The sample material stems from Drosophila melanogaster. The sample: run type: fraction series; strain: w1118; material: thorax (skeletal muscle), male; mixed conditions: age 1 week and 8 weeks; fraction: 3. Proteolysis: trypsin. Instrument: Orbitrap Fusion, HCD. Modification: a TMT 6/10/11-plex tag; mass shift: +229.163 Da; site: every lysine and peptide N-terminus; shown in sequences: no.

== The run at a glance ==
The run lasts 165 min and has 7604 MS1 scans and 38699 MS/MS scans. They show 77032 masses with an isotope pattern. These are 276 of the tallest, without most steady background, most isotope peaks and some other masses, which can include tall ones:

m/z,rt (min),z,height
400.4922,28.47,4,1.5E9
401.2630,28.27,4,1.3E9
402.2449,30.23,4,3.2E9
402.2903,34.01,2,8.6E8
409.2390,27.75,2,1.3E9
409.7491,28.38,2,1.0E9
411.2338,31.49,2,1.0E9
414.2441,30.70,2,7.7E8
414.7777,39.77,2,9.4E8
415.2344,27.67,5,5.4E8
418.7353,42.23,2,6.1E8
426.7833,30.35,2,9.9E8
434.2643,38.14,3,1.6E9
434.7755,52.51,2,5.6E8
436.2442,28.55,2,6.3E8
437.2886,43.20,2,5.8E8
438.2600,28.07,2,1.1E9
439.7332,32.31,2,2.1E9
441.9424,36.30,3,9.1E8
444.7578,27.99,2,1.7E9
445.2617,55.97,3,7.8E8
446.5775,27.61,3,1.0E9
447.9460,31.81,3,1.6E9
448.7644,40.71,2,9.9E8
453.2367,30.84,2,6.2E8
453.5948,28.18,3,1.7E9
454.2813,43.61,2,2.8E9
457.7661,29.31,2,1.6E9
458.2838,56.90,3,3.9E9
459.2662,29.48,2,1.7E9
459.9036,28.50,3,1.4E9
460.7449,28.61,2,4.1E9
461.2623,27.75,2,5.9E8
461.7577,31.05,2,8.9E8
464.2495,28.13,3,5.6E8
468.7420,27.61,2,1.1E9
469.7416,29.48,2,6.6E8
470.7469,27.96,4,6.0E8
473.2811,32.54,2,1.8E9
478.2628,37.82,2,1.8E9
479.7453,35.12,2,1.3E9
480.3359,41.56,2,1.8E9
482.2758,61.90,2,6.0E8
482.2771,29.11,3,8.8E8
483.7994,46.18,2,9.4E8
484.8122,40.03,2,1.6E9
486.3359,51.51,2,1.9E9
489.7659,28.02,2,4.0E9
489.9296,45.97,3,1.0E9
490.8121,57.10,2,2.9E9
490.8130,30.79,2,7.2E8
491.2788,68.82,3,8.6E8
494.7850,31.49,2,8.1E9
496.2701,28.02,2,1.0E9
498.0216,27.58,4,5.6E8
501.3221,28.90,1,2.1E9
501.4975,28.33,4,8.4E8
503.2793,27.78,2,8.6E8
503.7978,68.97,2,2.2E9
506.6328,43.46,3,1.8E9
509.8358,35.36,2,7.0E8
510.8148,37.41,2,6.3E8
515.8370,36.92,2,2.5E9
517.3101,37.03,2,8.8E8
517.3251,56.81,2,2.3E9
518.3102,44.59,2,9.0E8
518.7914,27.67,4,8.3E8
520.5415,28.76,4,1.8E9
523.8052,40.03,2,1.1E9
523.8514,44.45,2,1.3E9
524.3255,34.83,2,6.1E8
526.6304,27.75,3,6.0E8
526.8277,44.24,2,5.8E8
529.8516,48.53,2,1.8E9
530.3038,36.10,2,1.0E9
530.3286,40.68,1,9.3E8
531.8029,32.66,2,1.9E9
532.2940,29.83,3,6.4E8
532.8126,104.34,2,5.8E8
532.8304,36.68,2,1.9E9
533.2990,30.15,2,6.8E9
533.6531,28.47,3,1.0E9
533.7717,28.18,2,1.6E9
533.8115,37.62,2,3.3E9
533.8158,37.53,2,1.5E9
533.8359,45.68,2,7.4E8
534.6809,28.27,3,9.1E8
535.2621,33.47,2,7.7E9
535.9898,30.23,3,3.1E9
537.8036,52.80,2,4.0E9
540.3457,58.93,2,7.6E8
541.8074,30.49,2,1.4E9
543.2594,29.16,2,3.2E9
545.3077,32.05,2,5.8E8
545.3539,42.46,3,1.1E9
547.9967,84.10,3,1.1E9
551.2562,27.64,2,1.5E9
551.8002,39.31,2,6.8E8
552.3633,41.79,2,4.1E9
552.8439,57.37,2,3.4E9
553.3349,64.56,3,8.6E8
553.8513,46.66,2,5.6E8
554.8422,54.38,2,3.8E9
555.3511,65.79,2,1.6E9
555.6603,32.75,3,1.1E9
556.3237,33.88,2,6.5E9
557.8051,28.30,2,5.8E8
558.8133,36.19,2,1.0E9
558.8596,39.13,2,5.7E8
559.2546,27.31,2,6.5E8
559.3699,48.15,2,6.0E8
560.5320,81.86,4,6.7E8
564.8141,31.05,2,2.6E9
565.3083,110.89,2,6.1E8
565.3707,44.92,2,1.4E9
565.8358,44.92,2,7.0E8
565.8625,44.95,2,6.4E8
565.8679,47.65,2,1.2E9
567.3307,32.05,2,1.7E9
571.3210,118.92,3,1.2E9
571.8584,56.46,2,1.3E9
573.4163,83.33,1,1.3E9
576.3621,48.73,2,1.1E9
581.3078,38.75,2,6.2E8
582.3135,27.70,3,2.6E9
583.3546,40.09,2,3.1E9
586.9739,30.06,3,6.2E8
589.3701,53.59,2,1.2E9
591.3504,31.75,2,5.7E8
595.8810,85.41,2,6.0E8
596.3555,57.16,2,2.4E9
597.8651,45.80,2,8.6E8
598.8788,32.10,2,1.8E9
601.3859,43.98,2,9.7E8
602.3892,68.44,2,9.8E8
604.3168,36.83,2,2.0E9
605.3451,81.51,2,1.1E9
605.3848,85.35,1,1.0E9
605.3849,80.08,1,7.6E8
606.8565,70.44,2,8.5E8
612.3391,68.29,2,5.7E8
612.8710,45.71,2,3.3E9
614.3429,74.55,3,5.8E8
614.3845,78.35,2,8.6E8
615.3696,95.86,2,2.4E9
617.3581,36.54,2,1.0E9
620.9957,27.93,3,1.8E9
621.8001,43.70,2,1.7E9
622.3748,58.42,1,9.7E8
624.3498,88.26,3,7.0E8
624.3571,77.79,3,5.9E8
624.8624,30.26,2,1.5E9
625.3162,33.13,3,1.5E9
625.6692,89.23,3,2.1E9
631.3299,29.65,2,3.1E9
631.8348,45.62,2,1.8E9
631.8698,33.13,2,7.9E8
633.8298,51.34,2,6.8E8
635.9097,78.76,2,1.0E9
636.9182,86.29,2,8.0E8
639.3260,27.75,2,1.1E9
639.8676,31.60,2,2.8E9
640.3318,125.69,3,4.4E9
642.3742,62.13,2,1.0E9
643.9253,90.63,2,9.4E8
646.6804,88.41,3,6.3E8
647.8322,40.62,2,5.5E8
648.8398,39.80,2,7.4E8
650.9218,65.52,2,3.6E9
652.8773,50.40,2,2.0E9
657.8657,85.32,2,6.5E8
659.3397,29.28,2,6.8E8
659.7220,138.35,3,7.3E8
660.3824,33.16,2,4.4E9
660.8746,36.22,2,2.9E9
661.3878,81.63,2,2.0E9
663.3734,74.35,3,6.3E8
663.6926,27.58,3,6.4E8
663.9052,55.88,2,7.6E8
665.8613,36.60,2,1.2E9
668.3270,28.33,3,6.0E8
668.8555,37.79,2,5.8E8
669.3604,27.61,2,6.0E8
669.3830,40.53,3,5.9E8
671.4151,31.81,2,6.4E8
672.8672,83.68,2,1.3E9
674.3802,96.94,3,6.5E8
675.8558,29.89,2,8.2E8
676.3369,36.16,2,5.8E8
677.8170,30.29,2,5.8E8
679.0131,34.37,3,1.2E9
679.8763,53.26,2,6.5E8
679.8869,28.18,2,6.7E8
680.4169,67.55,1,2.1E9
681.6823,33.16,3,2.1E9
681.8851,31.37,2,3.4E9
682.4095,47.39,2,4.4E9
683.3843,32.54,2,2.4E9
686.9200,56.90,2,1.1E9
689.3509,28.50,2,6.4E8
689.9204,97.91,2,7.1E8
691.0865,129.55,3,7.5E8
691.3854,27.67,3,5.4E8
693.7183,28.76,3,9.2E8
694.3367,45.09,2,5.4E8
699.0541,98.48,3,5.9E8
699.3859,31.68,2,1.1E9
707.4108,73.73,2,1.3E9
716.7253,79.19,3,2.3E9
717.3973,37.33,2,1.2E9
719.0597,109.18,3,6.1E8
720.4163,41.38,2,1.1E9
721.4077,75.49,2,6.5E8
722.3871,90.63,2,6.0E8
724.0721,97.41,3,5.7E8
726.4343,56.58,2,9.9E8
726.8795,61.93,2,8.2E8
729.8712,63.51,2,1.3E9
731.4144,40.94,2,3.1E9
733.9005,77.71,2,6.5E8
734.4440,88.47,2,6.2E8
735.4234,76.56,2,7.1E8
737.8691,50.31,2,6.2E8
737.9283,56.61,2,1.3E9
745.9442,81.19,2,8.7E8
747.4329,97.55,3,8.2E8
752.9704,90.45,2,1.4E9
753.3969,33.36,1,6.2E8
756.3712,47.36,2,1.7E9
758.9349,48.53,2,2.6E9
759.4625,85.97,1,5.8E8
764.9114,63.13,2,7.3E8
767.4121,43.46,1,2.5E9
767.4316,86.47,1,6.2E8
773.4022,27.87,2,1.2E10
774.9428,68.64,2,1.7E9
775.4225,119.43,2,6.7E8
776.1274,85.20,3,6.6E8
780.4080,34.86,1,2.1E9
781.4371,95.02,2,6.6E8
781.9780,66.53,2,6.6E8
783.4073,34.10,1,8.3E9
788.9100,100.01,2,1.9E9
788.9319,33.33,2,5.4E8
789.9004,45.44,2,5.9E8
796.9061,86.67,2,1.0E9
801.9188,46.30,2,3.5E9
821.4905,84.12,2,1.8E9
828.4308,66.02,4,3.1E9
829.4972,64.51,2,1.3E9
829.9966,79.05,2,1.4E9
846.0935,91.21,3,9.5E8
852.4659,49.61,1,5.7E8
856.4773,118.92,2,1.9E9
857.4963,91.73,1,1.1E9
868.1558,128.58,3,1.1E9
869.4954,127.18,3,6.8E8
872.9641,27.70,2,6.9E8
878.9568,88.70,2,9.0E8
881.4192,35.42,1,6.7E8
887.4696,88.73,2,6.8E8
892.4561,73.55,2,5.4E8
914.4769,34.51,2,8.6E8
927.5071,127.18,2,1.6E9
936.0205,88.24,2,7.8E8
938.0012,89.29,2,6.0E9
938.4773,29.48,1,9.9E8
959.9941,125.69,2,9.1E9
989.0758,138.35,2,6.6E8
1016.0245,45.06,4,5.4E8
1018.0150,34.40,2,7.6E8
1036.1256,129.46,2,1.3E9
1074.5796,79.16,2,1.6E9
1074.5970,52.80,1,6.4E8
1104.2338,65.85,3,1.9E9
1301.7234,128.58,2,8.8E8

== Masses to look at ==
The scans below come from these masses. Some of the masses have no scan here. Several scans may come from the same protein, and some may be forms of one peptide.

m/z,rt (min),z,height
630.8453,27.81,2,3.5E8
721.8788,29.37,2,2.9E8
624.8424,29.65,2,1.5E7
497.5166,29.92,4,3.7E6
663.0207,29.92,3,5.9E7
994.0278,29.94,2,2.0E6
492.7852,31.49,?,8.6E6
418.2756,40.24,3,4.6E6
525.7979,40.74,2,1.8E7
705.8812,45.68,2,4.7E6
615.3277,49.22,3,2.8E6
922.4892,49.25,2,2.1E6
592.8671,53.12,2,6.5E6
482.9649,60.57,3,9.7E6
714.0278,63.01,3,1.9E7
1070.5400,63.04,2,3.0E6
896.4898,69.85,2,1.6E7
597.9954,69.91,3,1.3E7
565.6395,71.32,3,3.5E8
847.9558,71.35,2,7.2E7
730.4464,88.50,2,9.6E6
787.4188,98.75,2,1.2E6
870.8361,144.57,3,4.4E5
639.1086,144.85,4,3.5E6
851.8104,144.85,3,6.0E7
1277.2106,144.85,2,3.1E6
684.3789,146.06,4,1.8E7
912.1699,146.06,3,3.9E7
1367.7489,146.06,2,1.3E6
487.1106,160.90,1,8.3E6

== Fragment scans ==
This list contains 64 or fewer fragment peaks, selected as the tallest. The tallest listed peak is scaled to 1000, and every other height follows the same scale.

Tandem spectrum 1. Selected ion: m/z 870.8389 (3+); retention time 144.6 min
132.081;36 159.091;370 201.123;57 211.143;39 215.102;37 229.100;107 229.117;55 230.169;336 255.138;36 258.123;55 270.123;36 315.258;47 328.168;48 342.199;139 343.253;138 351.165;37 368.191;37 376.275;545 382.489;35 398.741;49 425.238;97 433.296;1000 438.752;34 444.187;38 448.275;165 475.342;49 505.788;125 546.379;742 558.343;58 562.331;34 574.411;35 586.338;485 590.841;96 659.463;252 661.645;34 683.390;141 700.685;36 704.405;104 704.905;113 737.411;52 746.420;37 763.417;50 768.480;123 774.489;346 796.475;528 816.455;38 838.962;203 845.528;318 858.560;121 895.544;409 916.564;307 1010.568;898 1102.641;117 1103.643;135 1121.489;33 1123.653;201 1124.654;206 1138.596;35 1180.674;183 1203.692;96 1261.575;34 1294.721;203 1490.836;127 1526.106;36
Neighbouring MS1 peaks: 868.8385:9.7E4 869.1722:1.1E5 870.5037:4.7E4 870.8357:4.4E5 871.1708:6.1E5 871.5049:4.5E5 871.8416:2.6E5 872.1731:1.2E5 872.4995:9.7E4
Proposed peptide: LNEPIVDLGNLTWAADIIGK
Conf.: strong, 90%
Source protein: CG12780 protein (CG12780, A0ZWY3)
Peak identities:
433.296,y2
1010.568,b7
546.379,y3
376.275,y1
796.475,b5
586.338,b3
895.544,b6
159.091,imm(W)
774.489,y5
230.169,intact tag
845.528,y6
916.564,y7
659.463,y4
1124.654,b8 iso1
1294.721,b10
1123.653,b8
1180.674,b9
683.390,b4
342.199,internal DII
343.253,b1
1103.643,y8 iso1
1490.836,b12-18
768.480,a5
1102.641,y8
425.238,internal PIVD
1203.692,y9
558.343,a3
201.123,internal DL-28
229.117,internal DL
258.123,internal WA
315.258,a1
211.143,internal PI
444.187,internal WAAD
215.102,internal VD

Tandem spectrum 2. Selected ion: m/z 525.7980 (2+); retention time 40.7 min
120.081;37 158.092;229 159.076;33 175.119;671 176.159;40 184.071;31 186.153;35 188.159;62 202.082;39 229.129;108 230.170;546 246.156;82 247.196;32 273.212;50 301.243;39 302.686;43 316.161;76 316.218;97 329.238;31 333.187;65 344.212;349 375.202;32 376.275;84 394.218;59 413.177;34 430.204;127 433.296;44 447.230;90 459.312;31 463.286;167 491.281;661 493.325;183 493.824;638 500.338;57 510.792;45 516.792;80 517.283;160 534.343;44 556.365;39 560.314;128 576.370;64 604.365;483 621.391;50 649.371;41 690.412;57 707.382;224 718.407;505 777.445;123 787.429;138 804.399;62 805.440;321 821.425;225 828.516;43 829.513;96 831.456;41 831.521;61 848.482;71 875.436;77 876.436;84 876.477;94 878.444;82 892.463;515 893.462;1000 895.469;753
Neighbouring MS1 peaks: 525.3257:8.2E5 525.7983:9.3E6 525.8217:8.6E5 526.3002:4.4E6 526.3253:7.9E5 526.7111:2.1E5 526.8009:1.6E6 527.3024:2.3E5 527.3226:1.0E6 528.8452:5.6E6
Proposed peptide: NFLNSAR
Conf.: strong, 95%
Source protein: Axotactin (axo, M9PE65)
Peak identities:
175.119,y1
491.281,b2
230.170,intact tag
718.407,b4
604.365,b3
344.212,b1
805.440,b5
158.092,y1-17
707.382,y6
463.286,a2
517.283,parent-17(2+)
787.429,b5-18
560.314,y5
430.204,y4-17
777.445,a5
229.129,y2-17
316.218,a1
876.477,b6
447.230,y4
246.156,y2
516.792,parent-18(2+)
316.161,y3-17
848.482,a6
333.187,y3
576.370,a3
690.412,a4
202.082,internal NS
120.081,imm(F)
159.076,internal SA
375.202,internal FLN
184.071,internal NS-18

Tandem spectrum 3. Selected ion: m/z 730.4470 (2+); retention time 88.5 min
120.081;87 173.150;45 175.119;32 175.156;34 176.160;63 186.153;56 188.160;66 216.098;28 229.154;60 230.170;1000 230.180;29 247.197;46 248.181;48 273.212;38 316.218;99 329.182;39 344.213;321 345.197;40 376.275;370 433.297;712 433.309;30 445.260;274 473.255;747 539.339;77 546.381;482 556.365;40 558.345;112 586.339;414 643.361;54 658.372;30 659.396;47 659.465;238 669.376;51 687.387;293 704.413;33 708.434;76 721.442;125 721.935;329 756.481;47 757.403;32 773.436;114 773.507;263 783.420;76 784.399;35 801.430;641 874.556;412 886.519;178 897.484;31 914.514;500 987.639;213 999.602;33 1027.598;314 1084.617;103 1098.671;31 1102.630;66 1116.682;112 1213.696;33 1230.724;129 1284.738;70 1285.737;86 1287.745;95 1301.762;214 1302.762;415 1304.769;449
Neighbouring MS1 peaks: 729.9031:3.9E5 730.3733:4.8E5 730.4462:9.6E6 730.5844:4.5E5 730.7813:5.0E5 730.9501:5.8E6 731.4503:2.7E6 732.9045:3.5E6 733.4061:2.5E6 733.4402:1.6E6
Proposed peptide: NELTNLLGK
Conf.: very strong, 99%
Source protein: Uncharacterized protein, isoform C (CG34275, Q9VF13)
Peak identities:
230.170,intact tag
473.255,b2
433.297,y2
801.430,b5
914.514,b6
546.381,y3
586.339,b3
874.556,y6
376.275,y1
721.935,parent-17(2+)
344.213,b1
1027.598,b7
687.387,b4
445.260,a2
773.507,y5
659.465,y4
987.639,y7
886.519,a6
721.442,parent-18(2+)
773.436,a5
1116.682,y8
558.345,a3
1084.617,b8
316.218,a1
783.420,b5-18
669.376,b4-18
756.481,y5-17
659.396,a4
329.182,internal LTN
784.399,b5-17
999.602,a7
897.484,b6-17
1098.671,y8-18
216.098,internal TN

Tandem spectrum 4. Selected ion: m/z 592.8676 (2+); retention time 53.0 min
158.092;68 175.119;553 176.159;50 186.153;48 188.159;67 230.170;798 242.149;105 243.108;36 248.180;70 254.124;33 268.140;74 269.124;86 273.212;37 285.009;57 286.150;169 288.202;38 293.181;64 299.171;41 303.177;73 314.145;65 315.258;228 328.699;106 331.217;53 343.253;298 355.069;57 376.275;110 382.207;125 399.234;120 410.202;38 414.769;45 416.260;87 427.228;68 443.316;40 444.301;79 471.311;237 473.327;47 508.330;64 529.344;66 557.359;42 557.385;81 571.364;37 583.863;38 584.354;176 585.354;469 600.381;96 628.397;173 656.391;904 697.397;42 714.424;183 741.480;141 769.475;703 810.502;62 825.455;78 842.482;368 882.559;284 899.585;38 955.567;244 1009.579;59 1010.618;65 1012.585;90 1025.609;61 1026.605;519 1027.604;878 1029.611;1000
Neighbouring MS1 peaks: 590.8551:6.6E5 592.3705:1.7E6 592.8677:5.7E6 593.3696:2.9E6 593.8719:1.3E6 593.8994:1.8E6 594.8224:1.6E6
Proposed peptide: LQNAILQR
Conf.: very strong, 99%
Source protein: peptidyl-tRNA hydrolase (Dmel\CG17327, Q9VG06)
Peak identities:
656.391,b4
230.170,intact tag
769.475,b5
175.119,y1
585.354,b3
842.482,y7
343.253,b1
882.559,b6
471.311,b2
315.258,a1
714.424,y6
584.354,parent-17(2+)
628.397,a4
286.150,y2-17
741.480,a5
399.234,y3-17
242.149,internal LQ
600.381,y5
416.260,y3
825.455,y7-17
303.177,y2
158.092,y1-17
427.228,internal QNAI
529.344,y4
314.145,internal QNA
1010.618,b7
697.397,y6-17
557.359,a3
299.171,internal NAI
443.316,a2
583.863,parent-18(2+)
243.108,internal QN

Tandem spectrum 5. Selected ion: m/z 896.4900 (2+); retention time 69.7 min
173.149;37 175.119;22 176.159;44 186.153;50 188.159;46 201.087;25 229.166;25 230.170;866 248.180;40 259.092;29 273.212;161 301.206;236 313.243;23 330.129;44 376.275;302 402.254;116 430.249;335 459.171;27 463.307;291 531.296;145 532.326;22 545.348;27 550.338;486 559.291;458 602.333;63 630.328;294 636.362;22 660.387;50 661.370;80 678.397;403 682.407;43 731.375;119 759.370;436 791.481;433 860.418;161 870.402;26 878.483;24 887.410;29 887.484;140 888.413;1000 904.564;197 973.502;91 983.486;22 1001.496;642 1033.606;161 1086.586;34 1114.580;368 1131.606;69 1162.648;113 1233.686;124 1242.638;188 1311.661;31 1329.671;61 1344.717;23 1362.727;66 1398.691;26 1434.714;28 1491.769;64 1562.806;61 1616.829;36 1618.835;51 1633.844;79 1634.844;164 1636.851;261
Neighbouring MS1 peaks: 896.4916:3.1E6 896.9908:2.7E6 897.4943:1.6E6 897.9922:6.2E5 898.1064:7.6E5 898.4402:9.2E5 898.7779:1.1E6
Proposed peptide: AEEAEEILQSSK
Conf.: very strong, 99%
Source protein: Probable cytochrome P450 4ac2 (Cyp4ac2, Q9VMS8)
Peak identities:
888.413,b6
230.170,intact tag
1001.496,b7
550.338,y3
559.291,b3
759.370,b5
791.481,y5
678.397,y4
1114.580,b8
430.249,b2
376.275,y1
630.328,b4
463.307,y2
301.206,b1
904.564,y6
1242.638,b9
1033.606,y7
273.212,a1
860.418,a6
531.296,a3
887.484,parent-18(2+)
1233.686,y9
731.375,a5
402.254,a2
1162.648,y8
973.502,a7
661.370,y4-17
1362.727,y10
1491.769,y11
602.333,a4
1329.671,b10
660.387,y4-18
330.129,internal EEA
1086.586,a8
1311.661,b10-18
259.092,internal EE
459.171,internal EEAE
870.402,b6-18
1398.691,b11-18
201.087,internal EA
1344.717,y10-18
532.326,y3-18
983.486,b7-18

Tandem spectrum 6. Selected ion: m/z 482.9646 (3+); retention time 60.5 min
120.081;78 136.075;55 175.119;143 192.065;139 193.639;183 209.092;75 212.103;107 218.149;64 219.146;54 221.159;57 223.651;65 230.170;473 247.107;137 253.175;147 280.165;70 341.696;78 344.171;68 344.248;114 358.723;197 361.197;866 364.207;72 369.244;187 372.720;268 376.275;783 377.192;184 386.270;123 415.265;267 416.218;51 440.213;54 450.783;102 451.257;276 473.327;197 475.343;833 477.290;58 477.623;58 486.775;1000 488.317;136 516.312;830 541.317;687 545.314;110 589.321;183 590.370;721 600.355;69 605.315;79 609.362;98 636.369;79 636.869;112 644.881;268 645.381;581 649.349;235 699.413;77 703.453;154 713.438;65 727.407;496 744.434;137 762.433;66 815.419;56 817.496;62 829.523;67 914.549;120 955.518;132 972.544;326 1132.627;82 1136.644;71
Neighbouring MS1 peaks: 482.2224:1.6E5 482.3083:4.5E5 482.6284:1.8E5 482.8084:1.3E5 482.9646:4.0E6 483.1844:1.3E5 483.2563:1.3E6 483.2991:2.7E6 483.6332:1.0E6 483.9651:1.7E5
Proposed peptide: RFPNIDVK
Conf.: very strong, 99%
Source protein: Membrane-associated protein Hem (Hem, P55162)
Peak identities:
486.775,b6(2+)
475.343,y2
516.312,b2-17
376.275,y1
590.370,y3
727.407,b4-17
230.170,intact tag
972.544,b6
372.720,b4(2+)
193.639,b1(2+)
703.453,y4
744.434,b4
955.518,b6-17
386.270,b1
914.549,y6
212.103,internal PN
120.081,imm(F)
364.207,b4-17(2+)
817.496,y5
477.623,parent-17(3+) iso1
477.290,parent-17(3+)
440.213,internal PNID

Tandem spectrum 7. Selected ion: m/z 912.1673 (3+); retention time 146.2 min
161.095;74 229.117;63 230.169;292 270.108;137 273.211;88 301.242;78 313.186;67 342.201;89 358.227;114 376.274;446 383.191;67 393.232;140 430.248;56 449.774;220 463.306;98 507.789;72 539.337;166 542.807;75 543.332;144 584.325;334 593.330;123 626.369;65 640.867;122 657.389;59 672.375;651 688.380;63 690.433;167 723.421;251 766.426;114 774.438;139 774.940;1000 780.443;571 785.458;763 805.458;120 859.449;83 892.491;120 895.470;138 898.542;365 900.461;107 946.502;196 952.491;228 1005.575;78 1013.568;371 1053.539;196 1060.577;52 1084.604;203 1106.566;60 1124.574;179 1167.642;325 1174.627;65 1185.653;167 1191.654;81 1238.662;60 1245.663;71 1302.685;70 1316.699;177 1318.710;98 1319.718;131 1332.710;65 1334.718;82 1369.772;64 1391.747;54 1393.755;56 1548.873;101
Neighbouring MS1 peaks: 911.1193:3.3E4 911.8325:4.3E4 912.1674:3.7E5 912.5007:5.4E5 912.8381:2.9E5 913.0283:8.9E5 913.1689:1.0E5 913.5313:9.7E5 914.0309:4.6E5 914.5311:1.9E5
Proposed peptide: EALELLDATLAQLATGDGPSYK
Conf.: very strong, 99%
Source protein: Cystatin-like protein (Cys, P23779)
Peak identities:
785.458,b5
672.375,b4
780.443,y5
376.274,y1
1013.568,b7
898.542,b6
1167.642,b9-18
230.169,intact tag
723.421,y4
952.491,y7
1084.604,b8
1053.539,y8
1124.574,y9
1185.653,b9
539.337,y2
543.332,b3
895.470,y6
270.108,internal DGP
342.201,internal LLD
313.186,internal LAQ
626.369,y3
1369.772,b11
229.117,internal LD
1106.566,y9-18
430.248,b2

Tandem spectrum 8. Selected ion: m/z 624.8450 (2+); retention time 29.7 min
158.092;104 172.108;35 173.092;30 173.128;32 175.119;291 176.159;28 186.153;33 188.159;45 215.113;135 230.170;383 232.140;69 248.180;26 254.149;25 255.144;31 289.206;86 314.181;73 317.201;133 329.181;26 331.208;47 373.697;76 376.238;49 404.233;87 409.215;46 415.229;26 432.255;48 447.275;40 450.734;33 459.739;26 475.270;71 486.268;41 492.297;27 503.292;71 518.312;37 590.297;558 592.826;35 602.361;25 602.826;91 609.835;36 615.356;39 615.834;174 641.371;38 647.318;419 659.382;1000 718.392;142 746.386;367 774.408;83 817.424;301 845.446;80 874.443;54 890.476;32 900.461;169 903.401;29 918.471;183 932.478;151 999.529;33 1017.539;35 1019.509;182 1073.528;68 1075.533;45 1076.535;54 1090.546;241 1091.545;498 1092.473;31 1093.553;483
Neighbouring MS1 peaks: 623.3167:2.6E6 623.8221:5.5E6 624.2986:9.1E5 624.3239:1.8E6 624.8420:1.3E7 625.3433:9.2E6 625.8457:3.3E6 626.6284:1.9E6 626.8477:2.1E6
Proposed peptide: SSADGVATVGR
Conf.: strong, 90%
Source protein: Protein immune deficiency (imd, Q7K4Z4)
Peak identities:
659.382,y7
590.297,b4
647.318,b5
230.170,intact tag
746.386,b6
817.424,b7
175.119,y1
918.471,b8
615.834,parent-18(2+)
900.461,b8-18
932.478,y10
718.392,a6
215.113,y2-17
317.201,b1
158.092,y1-17
404.233,b2
289.206,a1
774.408,y8
845.446,y9
314.181,y3-17
503.292,y5
475.270,b3
232.140,y2
376.238,a2
432.255,y4
331.208,y3
486.268,y5-17
447.275,a3
641.371,y7-18
1017.539,b9
999.529,b9-18
890.476,a8
173.092,internal AT
415.229,y4-17
329.181,internal GVAT
602.361,y6

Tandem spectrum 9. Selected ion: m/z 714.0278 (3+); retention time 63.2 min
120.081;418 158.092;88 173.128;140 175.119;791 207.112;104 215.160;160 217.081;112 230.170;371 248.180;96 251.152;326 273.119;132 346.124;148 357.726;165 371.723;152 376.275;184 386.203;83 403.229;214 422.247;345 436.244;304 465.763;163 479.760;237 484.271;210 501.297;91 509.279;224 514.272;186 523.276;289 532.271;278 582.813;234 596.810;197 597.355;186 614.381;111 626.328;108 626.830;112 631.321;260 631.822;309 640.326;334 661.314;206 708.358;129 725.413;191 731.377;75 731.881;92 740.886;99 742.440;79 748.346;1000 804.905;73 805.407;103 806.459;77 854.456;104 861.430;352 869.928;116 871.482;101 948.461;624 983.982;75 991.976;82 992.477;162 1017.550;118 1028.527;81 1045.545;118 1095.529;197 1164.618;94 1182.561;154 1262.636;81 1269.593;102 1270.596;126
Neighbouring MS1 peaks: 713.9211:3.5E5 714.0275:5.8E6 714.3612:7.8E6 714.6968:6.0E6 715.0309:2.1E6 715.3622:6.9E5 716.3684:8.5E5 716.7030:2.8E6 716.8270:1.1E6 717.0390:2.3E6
Proposed peptide: RDLQESSFSISEELDR
Conf.: very strong, 99%
Source protein: dihydropyrimidinase (CRMP, Q8IPQ2)
Peak identities:
748.346,y6
175.119,y1
948.461,y8
120.081,imm(F)
230.170,intact tag
861.430,y7
640.326,b9(2+)
251.152,b2(2+)
631.822,b9-18(2+) iso1
436.244,b5(2+)
523.276,b7(2+)
532.271,y4
631.321,b9-18(2+)
479.760,b6(2+)
403.229,y3
484.271,b2-17
661.314,y5
596.810,b8(2+)
1095.529,y9
725.413,b4-17
597.355,b3-17
1182.561,y10
371.723,b4(2+)
346.124,internal SEE
273.119,y2-17
708.358,parent-17(3+)
1270.596,y11 iso1
1017.550,a7
1045.545,b7
217.081,internal ES
614.381,b3
854.456,b5-17
805.407,b12(2+) iso1
1269.593,y11
871.482,b5
731.881,b11-18(2+) iso1
501.297,b2
158.092,y1-17
386.203,y3-17
1028.527,b7-17
742.440,b4
731.377,b11-18(2+)
804.905,b12(2+)

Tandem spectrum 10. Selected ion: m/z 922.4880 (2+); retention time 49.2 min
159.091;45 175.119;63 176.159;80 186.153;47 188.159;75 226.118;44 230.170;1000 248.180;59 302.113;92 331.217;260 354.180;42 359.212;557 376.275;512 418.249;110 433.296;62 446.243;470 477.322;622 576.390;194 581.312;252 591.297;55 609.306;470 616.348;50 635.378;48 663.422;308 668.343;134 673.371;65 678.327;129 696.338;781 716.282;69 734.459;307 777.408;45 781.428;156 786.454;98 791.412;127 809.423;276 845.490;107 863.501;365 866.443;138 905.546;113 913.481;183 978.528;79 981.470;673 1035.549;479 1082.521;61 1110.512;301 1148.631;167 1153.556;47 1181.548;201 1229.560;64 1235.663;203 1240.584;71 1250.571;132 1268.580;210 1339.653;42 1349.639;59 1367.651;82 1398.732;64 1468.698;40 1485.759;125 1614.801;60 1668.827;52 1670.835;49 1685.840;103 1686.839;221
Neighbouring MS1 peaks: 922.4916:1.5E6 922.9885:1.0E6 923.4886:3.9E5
Proposed peptide: ESYSIGDEASVTK
Conf.: very strong, 99%
Source protein: Vacuolar protein sorting-associated protein 16 homolog (Vps16A, Q9VHG1)
Peak identities:
230.170,intact tag
696.338,b4
981.470,b7
477.322,y2
359.212,b1
376.275,y1
1035.549,y8
609.306,b3
446.243,b2
863.501,y6
663.422,y4
734.459,y5
1110.512,b8
809.423,b5
331.217,a1
581.312,a3
1268.580,b10
1235.663,y10
1181.548,b9
576.390,y3
913.481,parent-18(2+)
1148.631,y9
781.428,a5
866.443,b6
668.343,a4
1250.571,b10-18
678.327,b4-18
791.412,b5-18
1485.759,y12
418.249,a2
845.490,y6-18
1367.651,b11
978.528,y7
1240.584,a10
1398.732,y11
1082.521,a8
1349.639,b11-18
591.297,b3-18
1153.556,a9
1339.653,a11
1468.698,b12

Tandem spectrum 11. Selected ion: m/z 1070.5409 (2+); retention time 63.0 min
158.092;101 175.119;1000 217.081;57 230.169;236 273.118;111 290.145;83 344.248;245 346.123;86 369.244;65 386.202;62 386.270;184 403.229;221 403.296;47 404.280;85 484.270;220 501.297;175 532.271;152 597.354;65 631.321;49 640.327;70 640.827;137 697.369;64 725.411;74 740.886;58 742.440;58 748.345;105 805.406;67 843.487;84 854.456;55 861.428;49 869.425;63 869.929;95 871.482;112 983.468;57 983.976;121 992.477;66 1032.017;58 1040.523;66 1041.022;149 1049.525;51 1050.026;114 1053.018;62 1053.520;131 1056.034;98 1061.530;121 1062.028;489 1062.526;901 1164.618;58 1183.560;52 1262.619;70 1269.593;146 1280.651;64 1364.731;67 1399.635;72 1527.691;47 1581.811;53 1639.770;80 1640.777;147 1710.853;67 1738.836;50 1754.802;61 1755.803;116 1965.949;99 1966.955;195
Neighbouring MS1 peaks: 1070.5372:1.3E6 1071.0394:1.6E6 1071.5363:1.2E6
The same neutral mass as scan 9, in a different charge state and at about the same time. Recurring here: that scan's b5, b9(2+), y1, y3, y4, y6, y7 and y11.
Proposed peptide: RDLQESSFSISEELDR
Conf.: very strong, 99%
Source protein: dihydropyrimidinase (CRMP, Q8IPQ2)
Peak identities:
175.119,y1
1062.526,parent-17(2+) iso1
1062.028,parent-17(2+)
230.169,intact tag
403.229,y3
484.270,b2-17
1966.955,b15 iso1
386.270,b1
501.297,b2
532.271,y4
1640.777,y14 iso1
1269.593,y11
1061.530,parent-18(2+)
1755.803,y15 iso1
871.482,b5
273.118,y2-17
748.345,y6
158.092,y1-17
1965.949,b15
869.929,b13(2+) iso1
346.123,internal SEE
843.487,a5
290.145,y2
1639.770,y14
725.411,b4-17
1262.619,b9-17
640.327,b9(2+)
597.354,b3-17
869.425,b13(2+)
386.202,y3-17
1754.802,y15
742.440,b4
217.081,internal ES
854.456,b5-17
631.321,b9-18(2+)
861.428,y7

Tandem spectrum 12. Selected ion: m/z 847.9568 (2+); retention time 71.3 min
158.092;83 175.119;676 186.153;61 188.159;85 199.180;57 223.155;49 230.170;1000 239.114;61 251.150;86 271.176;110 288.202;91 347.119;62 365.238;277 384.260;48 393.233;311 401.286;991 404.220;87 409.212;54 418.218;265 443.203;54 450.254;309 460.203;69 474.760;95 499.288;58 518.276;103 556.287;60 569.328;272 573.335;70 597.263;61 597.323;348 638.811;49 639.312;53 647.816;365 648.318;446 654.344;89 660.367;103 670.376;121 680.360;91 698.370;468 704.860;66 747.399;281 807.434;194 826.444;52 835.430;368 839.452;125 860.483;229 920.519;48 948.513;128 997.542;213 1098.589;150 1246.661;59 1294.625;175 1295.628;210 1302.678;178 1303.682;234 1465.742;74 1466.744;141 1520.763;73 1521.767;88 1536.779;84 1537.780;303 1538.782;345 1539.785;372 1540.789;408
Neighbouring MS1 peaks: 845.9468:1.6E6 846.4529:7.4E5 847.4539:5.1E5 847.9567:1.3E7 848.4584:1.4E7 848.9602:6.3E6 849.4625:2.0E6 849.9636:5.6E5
Proposed peptide: YGFTHLSSGDLLR
Conf.: very strong, 99%
Source protein: Adenylate kinase 1 (Ak1, Q8IQG9)
Peak identities:
230.170,intact tag
401.286,y3
175.119,y1
698.370,b4
648.318,b10(2+) iso1
835.430,b5
647.816,b10(2+)
597.323,b3
393.233,b1
450.254,b2
747.399,y7
365.238,a1
569.328,a3
1303.682,y12 iso1
860.483,y8
997.542,y9
1295.628,b10 iso1
807.434,a5
1302.678,y12
1294.625,b10
1098.589,y10
948.513,b6
670.376,a4
271.176,y2-17
518.276,b7(2+)
660.367,y6
474.760,b6(2+)
288.202,y2
680.360,b4-18
251.150,internal HL
158.092,y1-17
573.335,y5
347.119,internal SSGD
239.114,internal TH
499.288,y4-17
443.203,internal GFTH
639.312,b10-18(2+) iso1
223.155,internal HL-28
638.811,b10-18(2+)
920.519,a6
384.260,y3-17

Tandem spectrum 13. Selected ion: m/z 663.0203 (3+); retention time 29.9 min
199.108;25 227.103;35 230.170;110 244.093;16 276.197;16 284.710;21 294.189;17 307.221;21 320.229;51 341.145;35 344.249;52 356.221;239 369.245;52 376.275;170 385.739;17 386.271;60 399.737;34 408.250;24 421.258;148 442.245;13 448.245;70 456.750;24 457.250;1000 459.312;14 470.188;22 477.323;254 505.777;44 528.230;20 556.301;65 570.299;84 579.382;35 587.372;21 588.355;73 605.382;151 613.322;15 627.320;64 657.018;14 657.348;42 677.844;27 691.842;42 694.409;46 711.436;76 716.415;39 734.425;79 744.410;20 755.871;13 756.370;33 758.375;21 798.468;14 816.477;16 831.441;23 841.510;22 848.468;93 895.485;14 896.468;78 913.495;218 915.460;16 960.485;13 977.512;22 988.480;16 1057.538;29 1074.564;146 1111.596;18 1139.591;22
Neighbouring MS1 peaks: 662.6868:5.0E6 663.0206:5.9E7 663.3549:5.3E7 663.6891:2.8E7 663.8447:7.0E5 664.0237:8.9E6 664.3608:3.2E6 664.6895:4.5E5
Proposed peptide: RPLDSDPENEQTK
Conf.: very strong, 99%
Source protein: RE53605p1 (ps-RK, A0A023UKB8)
Peak identities:
457.250,b6(2+)
477.323,y2
356.221,b4(2+)
913.495,b6
376.275,y1
605.382,y3
1074.564,y7
230.170,intact tag
848.468,y5
570.299,b8(2+)
734.425,y4
896.468,b6-17
711.436,b4
588.355,y3-17
448.245,b6-18(2+)
627.320,b9(2+)
386.271,b1
694.409,b4-17
505.777,b7(2+)
657.348,parent-17(3+)
691.842,b10(2+)
716.415,y4-18
579.382,b3-17
227.103,internal PE
341.145,internal PEN
399.737,b5(2+)
1057.538,y7-17
199.108,internal PE-28
831.441,y5-17
977.512,y6
470.188,internal PENE
1139.591,b8
587.372,y3-18
528.230,internal PLDSD
1111.596,a8
294.189,y3-18(2+)
244.093,internal EN
459.312,y2-18
895.485,b6-18
798.468,b5
657.018,parent-18(3+)
960.485,y6-17
755.871,b11(2+)

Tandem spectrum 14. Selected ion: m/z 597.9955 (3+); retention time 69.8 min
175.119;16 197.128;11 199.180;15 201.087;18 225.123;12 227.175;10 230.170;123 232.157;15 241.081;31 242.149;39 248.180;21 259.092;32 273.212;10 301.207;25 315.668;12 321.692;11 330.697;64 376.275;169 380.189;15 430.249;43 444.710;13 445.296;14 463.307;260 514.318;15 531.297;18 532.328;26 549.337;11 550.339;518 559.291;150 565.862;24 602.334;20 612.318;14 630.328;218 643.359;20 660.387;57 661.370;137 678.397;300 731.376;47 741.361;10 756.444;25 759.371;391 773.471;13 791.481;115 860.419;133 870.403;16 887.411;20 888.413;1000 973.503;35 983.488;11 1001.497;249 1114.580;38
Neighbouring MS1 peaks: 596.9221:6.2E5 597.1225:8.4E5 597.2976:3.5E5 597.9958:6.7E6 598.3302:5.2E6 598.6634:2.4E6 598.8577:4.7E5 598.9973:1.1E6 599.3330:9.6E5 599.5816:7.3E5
The same neutral mass as scan 5, in a different charge state and at about the same time. Recurring here: scan 5's b6, b7, b8, y1, y2, y3, y4 and y5.
Proposed peptide: AEEAEEILQSSK
Conf.: very strong, 99%
Source protein: Probable cytochrome P450 4ac2 (Cyp4ac2, Q9VMS8)
Peak identities:
888.413,b6
550.339,y3
759.371,b5
678.397,y4
463.307,y2
1001.497,b7
630.328,b4
376.275,y1
559.291,b3
661.370,y4-17
860.419,a6
230.170,intact tag
791.481,y5
330.697,y4-18(2+)
660.387,y4-18
731.376,a5
430.249,b2
242.149,internal LQ
1114.580,b8
973.503,a7
259.092,internal EE
241.081,internal EE-18
532.328,y3-18
301.207,b1
602.334,a4
531.297,a3
201.087,internal EA
870.403,b6-18
199.180,internal IL-28
232.157,y2(2+)
612.318,b4-18
445.296,y2-18
773.471,y5-18
983.488,b7-18
741.361,b5-18
273.212,a1
227.175,internal IL

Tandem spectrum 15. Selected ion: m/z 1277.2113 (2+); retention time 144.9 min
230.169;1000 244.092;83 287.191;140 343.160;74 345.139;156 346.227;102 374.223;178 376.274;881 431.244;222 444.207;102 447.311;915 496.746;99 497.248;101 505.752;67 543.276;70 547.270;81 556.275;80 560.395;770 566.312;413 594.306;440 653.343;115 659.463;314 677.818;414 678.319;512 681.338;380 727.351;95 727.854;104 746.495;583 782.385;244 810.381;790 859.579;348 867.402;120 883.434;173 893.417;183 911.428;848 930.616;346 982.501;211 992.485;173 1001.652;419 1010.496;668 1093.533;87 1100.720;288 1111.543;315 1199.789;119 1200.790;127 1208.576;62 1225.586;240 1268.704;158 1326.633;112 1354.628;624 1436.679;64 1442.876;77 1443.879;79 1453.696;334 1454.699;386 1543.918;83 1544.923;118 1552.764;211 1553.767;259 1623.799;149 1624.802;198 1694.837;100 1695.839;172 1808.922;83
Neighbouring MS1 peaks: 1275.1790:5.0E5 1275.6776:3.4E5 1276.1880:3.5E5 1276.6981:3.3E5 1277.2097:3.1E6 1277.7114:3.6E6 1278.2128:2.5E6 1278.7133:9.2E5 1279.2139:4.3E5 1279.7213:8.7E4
Proposed peptide: GSGYSETVTNEVVAALSVLAK
Conf.: very strong, 99%
Source protein: RE53605p1 (ps-RK, A0A023UKB8)
Peak identities:
230.169,intact tag
447.311,y2
376.274,y1
911.428,b7
810.381,b6
560.395,y3
1010.496,b8
1354.628,b11
746.495,y5
594.306,b4
1001.652,y8
566.312,a4
1454.699,b12 iso1
681.338,b5
859.579,y6
930.616,y7
1453.696,b12
1111.543,b9
659.463,y4
1100.720,y9
1553.767,b13 iso1
782.385,a6
1225.586,b10
431.244,b3
1552.764,b13
982.501,a8
1624.802,b14 iso1
893.417,b7-18
374.223,b2
992.485,b8-18
883.434,a7
1695.839,b15 iso1
1268.704,parent-17(2+)
345.139,internal TNE
1623.799,b14
287.191,b1
1200.790,y10 iso1
1199.789,y10
1544.923,y13 iso1
653.343,a5
1326.633,a11
346.227,a2
444.207,internal VTNE
1694.837,b15
1093.533,b9-18
1543.918,y13
244.092,internal NE
1443.879,y12 iso1
1442.876,y12
343.160,internal NEV
1436.679,b12-17

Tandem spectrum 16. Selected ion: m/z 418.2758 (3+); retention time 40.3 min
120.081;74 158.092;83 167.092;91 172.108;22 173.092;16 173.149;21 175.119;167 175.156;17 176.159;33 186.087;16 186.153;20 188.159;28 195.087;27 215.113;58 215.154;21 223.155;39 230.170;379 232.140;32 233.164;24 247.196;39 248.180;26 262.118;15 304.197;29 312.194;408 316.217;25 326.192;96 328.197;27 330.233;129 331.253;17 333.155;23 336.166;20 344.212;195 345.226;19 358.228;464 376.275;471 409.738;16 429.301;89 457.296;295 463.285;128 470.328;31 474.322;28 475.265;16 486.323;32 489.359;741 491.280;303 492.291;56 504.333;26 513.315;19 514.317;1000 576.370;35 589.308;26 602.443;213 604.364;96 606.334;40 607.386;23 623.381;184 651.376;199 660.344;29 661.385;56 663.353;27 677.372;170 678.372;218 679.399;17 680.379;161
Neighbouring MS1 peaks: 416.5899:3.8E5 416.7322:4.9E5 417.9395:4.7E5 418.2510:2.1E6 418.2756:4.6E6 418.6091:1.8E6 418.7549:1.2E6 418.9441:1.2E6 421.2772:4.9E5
Proposed peptide: QVGHILK
Conf.: very strong, 99%
Source protein: Pyridoxal kinase (CG4446, Q6NP32)
Peak identities:
514.317,b3
489.359,y2
376.275,y1
358.228,b1
230.170,intact tag
457.296,b2
602.443,y3
651.376,b4
623.381,a4
330.233,a1
326.192,b4(2+)
167.092,internal GH-28
429.301,a2
486.323,a3
195.087,internal GH

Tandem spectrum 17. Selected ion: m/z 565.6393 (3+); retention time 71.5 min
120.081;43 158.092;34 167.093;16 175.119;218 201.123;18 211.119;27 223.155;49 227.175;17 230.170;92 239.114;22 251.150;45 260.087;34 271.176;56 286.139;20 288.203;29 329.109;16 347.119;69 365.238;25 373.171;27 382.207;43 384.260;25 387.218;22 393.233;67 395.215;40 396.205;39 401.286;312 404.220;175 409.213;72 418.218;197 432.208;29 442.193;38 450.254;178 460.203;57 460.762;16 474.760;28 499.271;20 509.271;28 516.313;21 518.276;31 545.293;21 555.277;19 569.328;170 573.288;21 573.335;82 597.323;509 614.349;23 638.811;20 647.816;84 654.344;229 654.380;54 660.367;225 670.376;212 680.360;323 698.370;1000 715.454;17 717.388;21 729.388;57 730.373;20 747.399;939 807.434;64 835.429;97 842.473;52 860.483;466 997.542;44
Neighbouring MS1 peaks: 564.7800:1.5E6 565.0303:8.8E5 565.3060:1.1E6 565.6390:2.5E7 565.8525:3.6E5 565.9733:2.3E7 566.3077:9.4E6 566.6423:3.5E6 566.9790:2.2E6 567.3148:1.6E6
Same neutral mass as scan 12, in a different charge state and at about the same time. Shared peaks include that scan's y1, y2, y3, y5, y6, y7, y8 and y9.
Proposed peptide: YGFTHLSSGDLLR
Conf.: very strong, 99%
Source protein: Adenylate kinase 1 (Ak1, Q8IQG9)
Peak identities:
698.370,b4
747.399,y7
597.323,b3
860.483,y8
680.360,b4-18
401.286,y3
660.367,y6
175.119,y1
670.376,a4
418.218,b5(2+)
450.254,b2
569.328,a3
835.429,b5
230.170,intact tag
647.816,b10(2+)
573.335,y5
409.213,b5-18(2+)
347.119,internal SSGD
393.233,b1
807.434,a5
729.388,y7-18
271.176,y2-17
842.473,y8-18
223.155,internal HL-28
251.150,internal HL
997.542,y9
120.081,imm(F)
260.087,internal SGD
158.092,y1-17
518.276,b7(2+)
288.203,y2
474.760,b6(2+)
509.271,b7-18(2+)
211.119,internal TH-28
373.171,internal SGDL
365.238,a1
384.260,y3-17
239.114,internal TH
516.313,y4
499.271,y9(2+)
730.373,y7-17
638.811,b10-18(2+)
286.139,internal GDL
201.123,internal LS
227.175,internal LL

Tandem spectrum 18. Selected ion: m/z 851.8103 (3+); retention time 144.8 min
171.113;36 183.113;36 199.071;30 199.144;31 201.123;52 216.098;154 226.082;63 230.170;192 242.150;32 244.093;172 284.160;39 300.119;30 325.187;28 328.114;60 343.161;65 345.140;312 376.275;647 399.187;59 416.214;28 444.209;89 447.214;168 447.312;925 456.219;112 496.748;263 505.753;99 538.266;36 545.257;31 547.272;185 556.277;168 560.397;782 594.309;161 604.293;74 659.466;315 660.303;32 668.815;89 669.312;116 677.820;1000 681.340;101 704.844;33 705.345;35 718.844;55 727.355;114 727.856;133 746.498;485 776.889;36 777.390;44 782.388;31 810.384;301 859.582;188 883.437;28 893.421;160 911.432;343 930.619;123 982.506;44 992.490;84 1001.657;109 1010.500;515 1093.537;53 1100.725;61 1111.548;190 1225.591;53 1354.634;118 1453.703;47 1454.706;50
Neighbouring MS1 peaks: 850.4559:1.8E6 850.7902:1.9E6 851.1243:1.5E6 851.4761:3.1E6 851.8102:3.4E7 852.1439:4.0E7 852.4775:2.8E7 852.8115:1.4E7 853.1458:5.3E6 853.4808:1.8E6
The same neutral mass as scan 15, in a different charge state and at about the same time. Shared peaks include that scan's y2, y3, y4, y5, y6, y7, y8 and y9.
Proposed peptide: GSGYSETVTNEVVAALSVLAK
Conf.: very strong, 99%
Source protein: RE53605p1 (ps-RK, A0A023UKB8)
Peak identities:
447.312,y2
560.397,y3
376.275,y1
1010.500,b8
746.498,y5
911.432,b7
659.466,y4
345.140,internal TNE
810.384,b6
230.170,intact tag
1111.548,b9
859.582,y6
244.093,internal NE
594.309,b4
893.421,b7-18
216.098,internal TN
930.619,y7
1354.634,b11
1001.657,y8
681.340,b5
444.209,internal VTNE
992.490,b8-18
343.161,internal NEV
226.082,internal NE-18
1100.725,y9
1225.591,b10
1093.537,b9-18
201.123,internal TV
1454.706,b12 iso1
1453.703,b12
982.506,a8
183.113,internal TV-18
171.113,internal VA
242.150,internal VAA
782.388,a6
199.144,internal VV
416.214,internal TVTN
883.437,a7

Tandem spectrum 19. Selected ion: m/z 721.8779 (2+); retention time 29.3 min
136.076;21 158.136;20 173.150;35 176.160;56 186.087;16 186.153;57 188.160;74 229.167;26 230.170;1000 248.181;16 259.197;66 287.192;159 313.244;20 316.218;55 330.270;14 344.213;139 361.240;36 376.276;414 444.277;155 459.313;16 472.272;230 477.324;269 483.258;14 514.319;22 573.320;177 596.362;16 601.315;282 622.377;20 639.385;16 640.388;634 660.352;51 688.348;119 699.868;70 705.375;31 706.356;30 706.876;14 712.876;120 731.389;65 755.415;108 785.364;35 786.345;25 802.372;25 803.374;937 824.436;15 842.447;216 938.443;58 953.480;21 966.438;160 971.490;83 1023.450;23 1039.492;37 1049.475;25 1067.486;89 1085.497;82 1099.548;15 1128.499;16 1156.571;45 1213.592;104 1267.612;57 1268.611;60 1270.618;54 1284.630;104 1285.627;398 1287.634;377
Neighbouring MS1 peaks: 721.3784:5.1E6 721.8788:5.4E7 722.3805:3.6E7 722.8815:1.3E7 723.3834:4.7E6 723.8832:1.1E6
Proposed peptide: GGQESDYTK
Conf.: very strong, 99%
Source protein: Putative hydroxypyruvate isomerase (Gip, P36951)
Peak identities:
230.170,intact tag
803.374,b6
640.388,y3
376.276,y1
601.315,b4
477.324,y2
472.272,b3
842.447,y5
573.320,a4
966.438,b7
287.192,b1
444.277,a3
344.213,b2
712.876,parent-18(2+)
688.348,b5
755.415,y4
1067.486,b8
971.490,y6
259.197,a1
938.443,a7
316.218,a2
660.352,a5
1156.571,y8
1039.492,a8
785.364,b6-18
786.345,b6-17
1049.475,b8-18
953.480,y6-18
136.076,imm(Y)
622.377,y3-18
459.313,y2-18
186.087,internal GQ
824.436,y5-18
1099.548,y7

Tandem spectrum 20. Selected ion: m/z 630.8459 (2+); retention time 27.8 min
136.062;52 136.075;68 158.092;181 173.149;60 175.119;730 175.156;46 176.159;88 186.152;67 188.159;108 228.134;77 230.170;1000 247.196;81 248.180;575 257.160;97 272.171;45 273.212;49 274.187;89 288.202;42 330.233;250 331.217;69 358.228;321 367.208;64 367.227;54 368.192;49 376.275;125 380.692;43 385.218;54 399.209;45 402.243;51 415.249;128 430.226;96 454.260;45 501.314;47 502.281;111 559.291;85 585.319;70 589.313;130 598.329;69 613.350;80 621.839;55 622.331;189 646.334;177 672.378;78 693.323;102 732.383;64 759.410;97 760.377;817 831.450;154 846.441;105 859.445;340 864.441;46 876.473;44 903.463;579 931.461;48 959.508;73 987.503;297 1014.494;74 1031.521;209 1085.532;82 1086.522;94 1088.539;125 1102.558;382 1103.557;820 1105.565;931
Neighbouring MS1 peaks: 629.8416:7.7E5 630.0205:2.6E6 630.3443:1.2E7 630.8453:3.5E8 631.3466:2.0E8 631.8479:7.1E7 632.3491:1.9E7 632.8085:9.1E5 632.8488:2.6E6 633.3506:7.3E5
Proposed peptide: QGSSGNVQVR
Conf.: very strong, 99%
Source protein: Translocon-associated protein subunit delta (Tapdelta, Q7KLX3)
Peak identities:
230.170,intact tag
760.377,b6
175.119,y1
903.463,y9
859.445,b7
358.228,b1
987.503,b8
330.233,a1
622.331,parent-17(2+)
158.092,y1-17
646.334,b5
831.450,a7
589.313,b4
415.249,b2
502.281,b3
846.441,y8
257.160,y2-17
759.410,y7
274.187,y2
672.378,y6
228.134,internal VQ
959.508,a8
598.329,y5-17
732.383,a6
621.839,parent-18(2+)
385.218,y3-17
402.243,y3
501.314,y4

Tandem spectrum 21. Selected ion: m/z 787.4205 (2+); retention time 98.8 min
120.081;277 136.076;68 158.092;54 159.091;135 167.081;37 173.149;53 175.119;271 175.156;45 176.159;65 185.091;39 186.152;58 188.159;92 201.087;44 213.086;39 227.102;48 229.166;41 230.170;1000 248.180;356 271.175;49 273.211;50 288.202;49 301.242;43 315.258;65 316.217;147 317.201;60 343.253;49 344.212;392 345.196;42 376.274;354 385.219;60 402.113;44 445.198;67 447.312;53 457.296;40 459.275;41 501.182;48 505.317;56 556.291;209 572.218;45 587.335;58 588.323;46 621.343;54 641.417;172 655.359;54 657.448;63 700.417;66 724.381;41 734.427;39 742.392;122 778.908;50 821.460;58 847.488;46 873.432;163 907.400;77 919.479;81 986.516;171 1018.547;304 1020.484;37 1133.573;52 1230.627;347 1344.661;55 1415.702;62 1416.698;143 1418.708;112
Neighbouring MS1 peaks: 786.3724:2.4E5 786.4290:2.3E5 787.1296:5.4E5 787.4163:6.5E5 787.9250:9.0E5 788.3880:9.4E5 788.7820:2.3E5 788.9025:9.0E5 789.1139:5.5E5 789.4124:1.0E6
Proposed peptide: NPDVSMLWNIR
Conf.: very strong, 99%
Source protein: Geranylgeranyl transferase type-2 subunit alpha (RabGGTa, Q9VN77)
Peak identities:
230.170,intact tag
344.212,b1
1230.627,y10
1018.547,y8
175.119,y1
556.291,b3
986.516,b7
873.432,b6
316.217,a1
159.091,imm(W)
742.392,b5
919.479,y7
385.219,y3-17
158.092,y1-17
655.359,b4
1133.573,y9
778.908,parent-17(2+)
271.175,y2-17
288.202,y2
588.323,y4
724.381,b5-18

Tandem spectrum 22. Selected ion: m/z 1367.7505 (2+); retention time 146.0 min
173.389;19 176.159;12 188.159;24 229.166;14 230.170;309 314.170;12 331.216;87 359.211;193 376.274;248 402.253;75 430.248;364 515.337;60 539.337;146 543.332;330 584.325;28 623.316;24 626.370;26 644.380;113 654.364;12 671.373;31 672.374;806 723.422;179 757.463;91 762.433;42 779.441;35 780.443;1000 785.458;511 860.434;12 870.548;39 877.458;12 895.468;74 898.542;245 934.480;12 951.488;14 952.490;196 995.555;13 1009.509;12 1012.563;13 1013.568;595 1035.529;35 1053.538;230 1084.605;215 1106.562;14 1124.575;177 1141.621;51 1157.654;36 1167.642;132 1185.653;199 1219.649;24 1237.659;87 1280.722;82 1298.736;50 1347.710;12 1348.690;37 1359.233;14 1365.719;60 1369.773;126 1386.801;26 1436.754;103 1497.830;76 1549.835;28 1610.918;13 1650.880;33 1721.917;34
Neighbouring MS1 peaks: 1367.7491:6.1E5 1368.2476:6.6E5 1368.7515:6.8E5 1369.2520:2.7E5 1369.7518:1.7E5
Same neutral mass as scan 7, in a different charge state and at about the same time. Shared peaks include scan 7's y2, y3, y4, y5, y6, y7, y8 and y9.
Proposed peptide: EALELLDATLAQLATGDGPSYK
Conf.: very strong, 99%
Source protein: Cystatin-like protein (Cys, P23779)
Peak identities:
780.443,y5
672.374,b4
1013.568,b7
785.458,b5
430.248,b2
543.332,b3
230.170,intact tag
376.274,y1
898.542,b6
1053.538,y8
1084.605,b8
1185.653,b9
952.490,y7
359.211,b1
723.422,y4
1124.575,y9
539.337,y2
1167.642,b9-18
1369.773,b11
644.380,a4
1436.754,y12
757.463,a5
331.216,a1
1237.659,y10
1280.722,b10-18
1497.830,b12
402.253,a2
895.468,y6
515.337,a3
1365.719,y11
1298.736,b10
762.433,y5-18
870.548,a6
1348.690,y11-17
1157.654,a9
1035.529,y8-18
1721.917,y15
1650.880,y14
1549.835,y13
626.370,y3
1219.649,y10-18
1106.562,y9-18
1359.233,parent-17(2+)
1610.918,b13
995.555,b7-18
314.170,internal ALE
654.364,b4-18
877.458,y6-18
1347.710,y11-18
934.480,y7-18

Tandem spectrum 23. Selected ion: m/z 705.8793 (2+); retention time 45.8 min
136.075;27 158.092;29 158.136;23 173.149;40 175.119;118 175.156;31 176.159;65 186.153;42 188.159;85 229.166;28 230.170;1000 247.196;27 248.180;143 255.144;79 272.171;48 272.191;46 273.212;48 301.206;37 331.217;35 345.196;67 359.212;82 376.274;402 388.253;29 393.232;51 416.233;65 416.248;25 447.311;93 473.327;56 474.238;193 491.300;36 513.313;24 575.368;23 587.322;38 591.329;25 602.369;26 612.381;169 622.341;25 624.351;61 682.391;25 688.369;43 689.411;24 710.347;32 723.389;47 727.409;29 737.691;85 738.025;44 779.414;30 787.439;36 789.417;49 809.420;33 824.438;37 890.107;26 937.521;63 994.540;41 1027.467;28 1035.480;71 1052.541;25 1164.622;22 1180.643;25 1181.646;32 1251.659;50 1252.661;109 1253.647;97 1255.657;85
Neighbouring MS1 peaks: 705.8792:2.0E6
Proposed peptide: EDLTTMDK
Conf.: very strong, 99%
Source protein: Membrane-associated protein Hem (Hem, P55162)
Peak identities:
230.170,intact tag
376.274,y1
474.238,b2
359.212,b1
1035.480,b7
937.521,y6
789.417,b5
723.389,y4
688.369,b4
587.322,b3
824.438,y5
491.300,y2
331.217,a1
1052.541,y7
622.341,y3

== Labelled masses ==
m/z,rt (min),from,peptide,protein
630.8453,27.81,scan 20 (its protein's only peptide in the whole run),QGSSGNVQVR,Tapdelta (rests on one peptide)
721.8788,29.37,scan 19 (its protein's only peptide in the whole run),GGQESDYTK,Gip (rests on one peptide)
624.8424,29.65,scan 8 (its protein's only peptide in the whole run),SSADGVATVGR,imd (rests on one peptide)
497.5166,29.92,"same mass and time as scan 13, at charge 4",RPLDSDPENEQTK,ps-RK
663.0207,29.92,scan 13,RPLDSDPENEQTK,ps-RK
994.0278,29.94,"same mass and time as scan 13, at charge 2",RPLDSDPENEQTK,ps-RK
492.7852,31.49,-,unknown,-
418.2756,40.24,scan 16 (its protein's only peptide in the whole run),QVGHILK,Pyridoxal kinase (Q6NP32) (rests on one peptide)
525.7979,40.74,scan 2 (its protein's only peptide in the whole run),NFLNSAR,axo (rests on one peptide)
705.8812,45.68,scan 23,EDLTTMDK,Hem
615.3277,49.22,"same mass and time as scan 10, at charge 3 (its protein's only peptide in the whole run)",ESYSIGDEASVTK,Vps16A (rests on one peptide)
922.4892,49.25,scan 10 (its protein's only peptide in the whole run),ESYSIGDEASVTK,Vps16A (rests on one peptide)
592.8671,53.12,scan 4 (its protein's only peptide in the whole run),LQNAILQR,peptidyl-tRNA hydrolase (Q9VG06) (rests on one peptide)
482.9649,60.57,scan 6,RFPNIDVK,Hem
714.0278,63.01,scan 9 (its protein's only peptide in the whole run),RDLQESSFSISEELDR,CRMP (rests on one peptide)
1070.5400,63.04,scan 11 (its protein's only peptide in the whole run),RDLQESSFSISEELDR,CRMP (rests on one peptide)
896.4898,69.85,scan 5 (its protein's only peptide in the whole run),AEEAEEILQSSK,Cyp4ac2 (rests on one peptide)
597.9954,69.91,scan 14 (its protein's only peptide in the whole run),AEEAEEILQSSK,Cyp4ac2 (rests on one peptide)
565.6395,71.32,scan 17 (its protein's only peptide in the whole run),YGFTHLSSGDLLR,Ak1 (rests on one peptide)
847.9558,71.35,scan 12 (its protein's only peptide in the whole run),YGFTHLSSGDLLR,Ak1 (rests on one peptide)
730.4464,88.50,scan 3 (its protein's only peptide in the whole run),NELTNLLGK,"Uncharacterized protein, isoform C (Q9VF13) (rests on one peptide)"
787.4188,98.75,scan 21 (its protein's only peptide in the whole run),NPDVSMLWNIR,RabGGTa (rests on one peptide)
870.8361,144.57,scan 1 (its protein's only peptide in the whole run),LNEPIVDLGNLTWAADIIGK,CG12780 protein (A0ZWY3) (rests on one peptide)
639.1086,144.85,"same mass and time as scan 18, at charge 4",GSGYSETVTNEVVAALSVLAK,ps-RK
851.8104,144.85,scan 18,GSGYSETVTNEVVAALSVLAK,ps-RK
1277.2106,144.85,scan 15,GSGYSETVTNEVVAALSVLAK,ps-RK
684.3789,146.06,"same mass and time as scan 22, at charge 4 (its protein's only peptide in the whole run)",EALELLDATLAQLATGDGPSYK,Cys (rests on one peptide)
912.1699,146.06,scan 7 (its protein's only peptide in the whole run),EALELLDATLAQLATGDGPSYK,Cys (rests on one peptide)
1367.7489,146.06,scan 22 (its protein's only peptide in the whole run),EALELLDATLAQLATGDGPSYK,Cys (rests on one peptide)
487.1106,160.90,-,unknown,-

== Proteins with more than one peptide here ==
- Scans 6 and 23: 2 peptides of Membrane-associated protein Hem (Hem, P55162). These scans cover residues 62-69 and 670-677 of its 1126 residues.
- Scans 13, 15 and 18: 2 peptides of RE53605p1 (ps-RK, A0A023UKB8). These scans cover residues 21-33 and 306-326 of its 550 residues.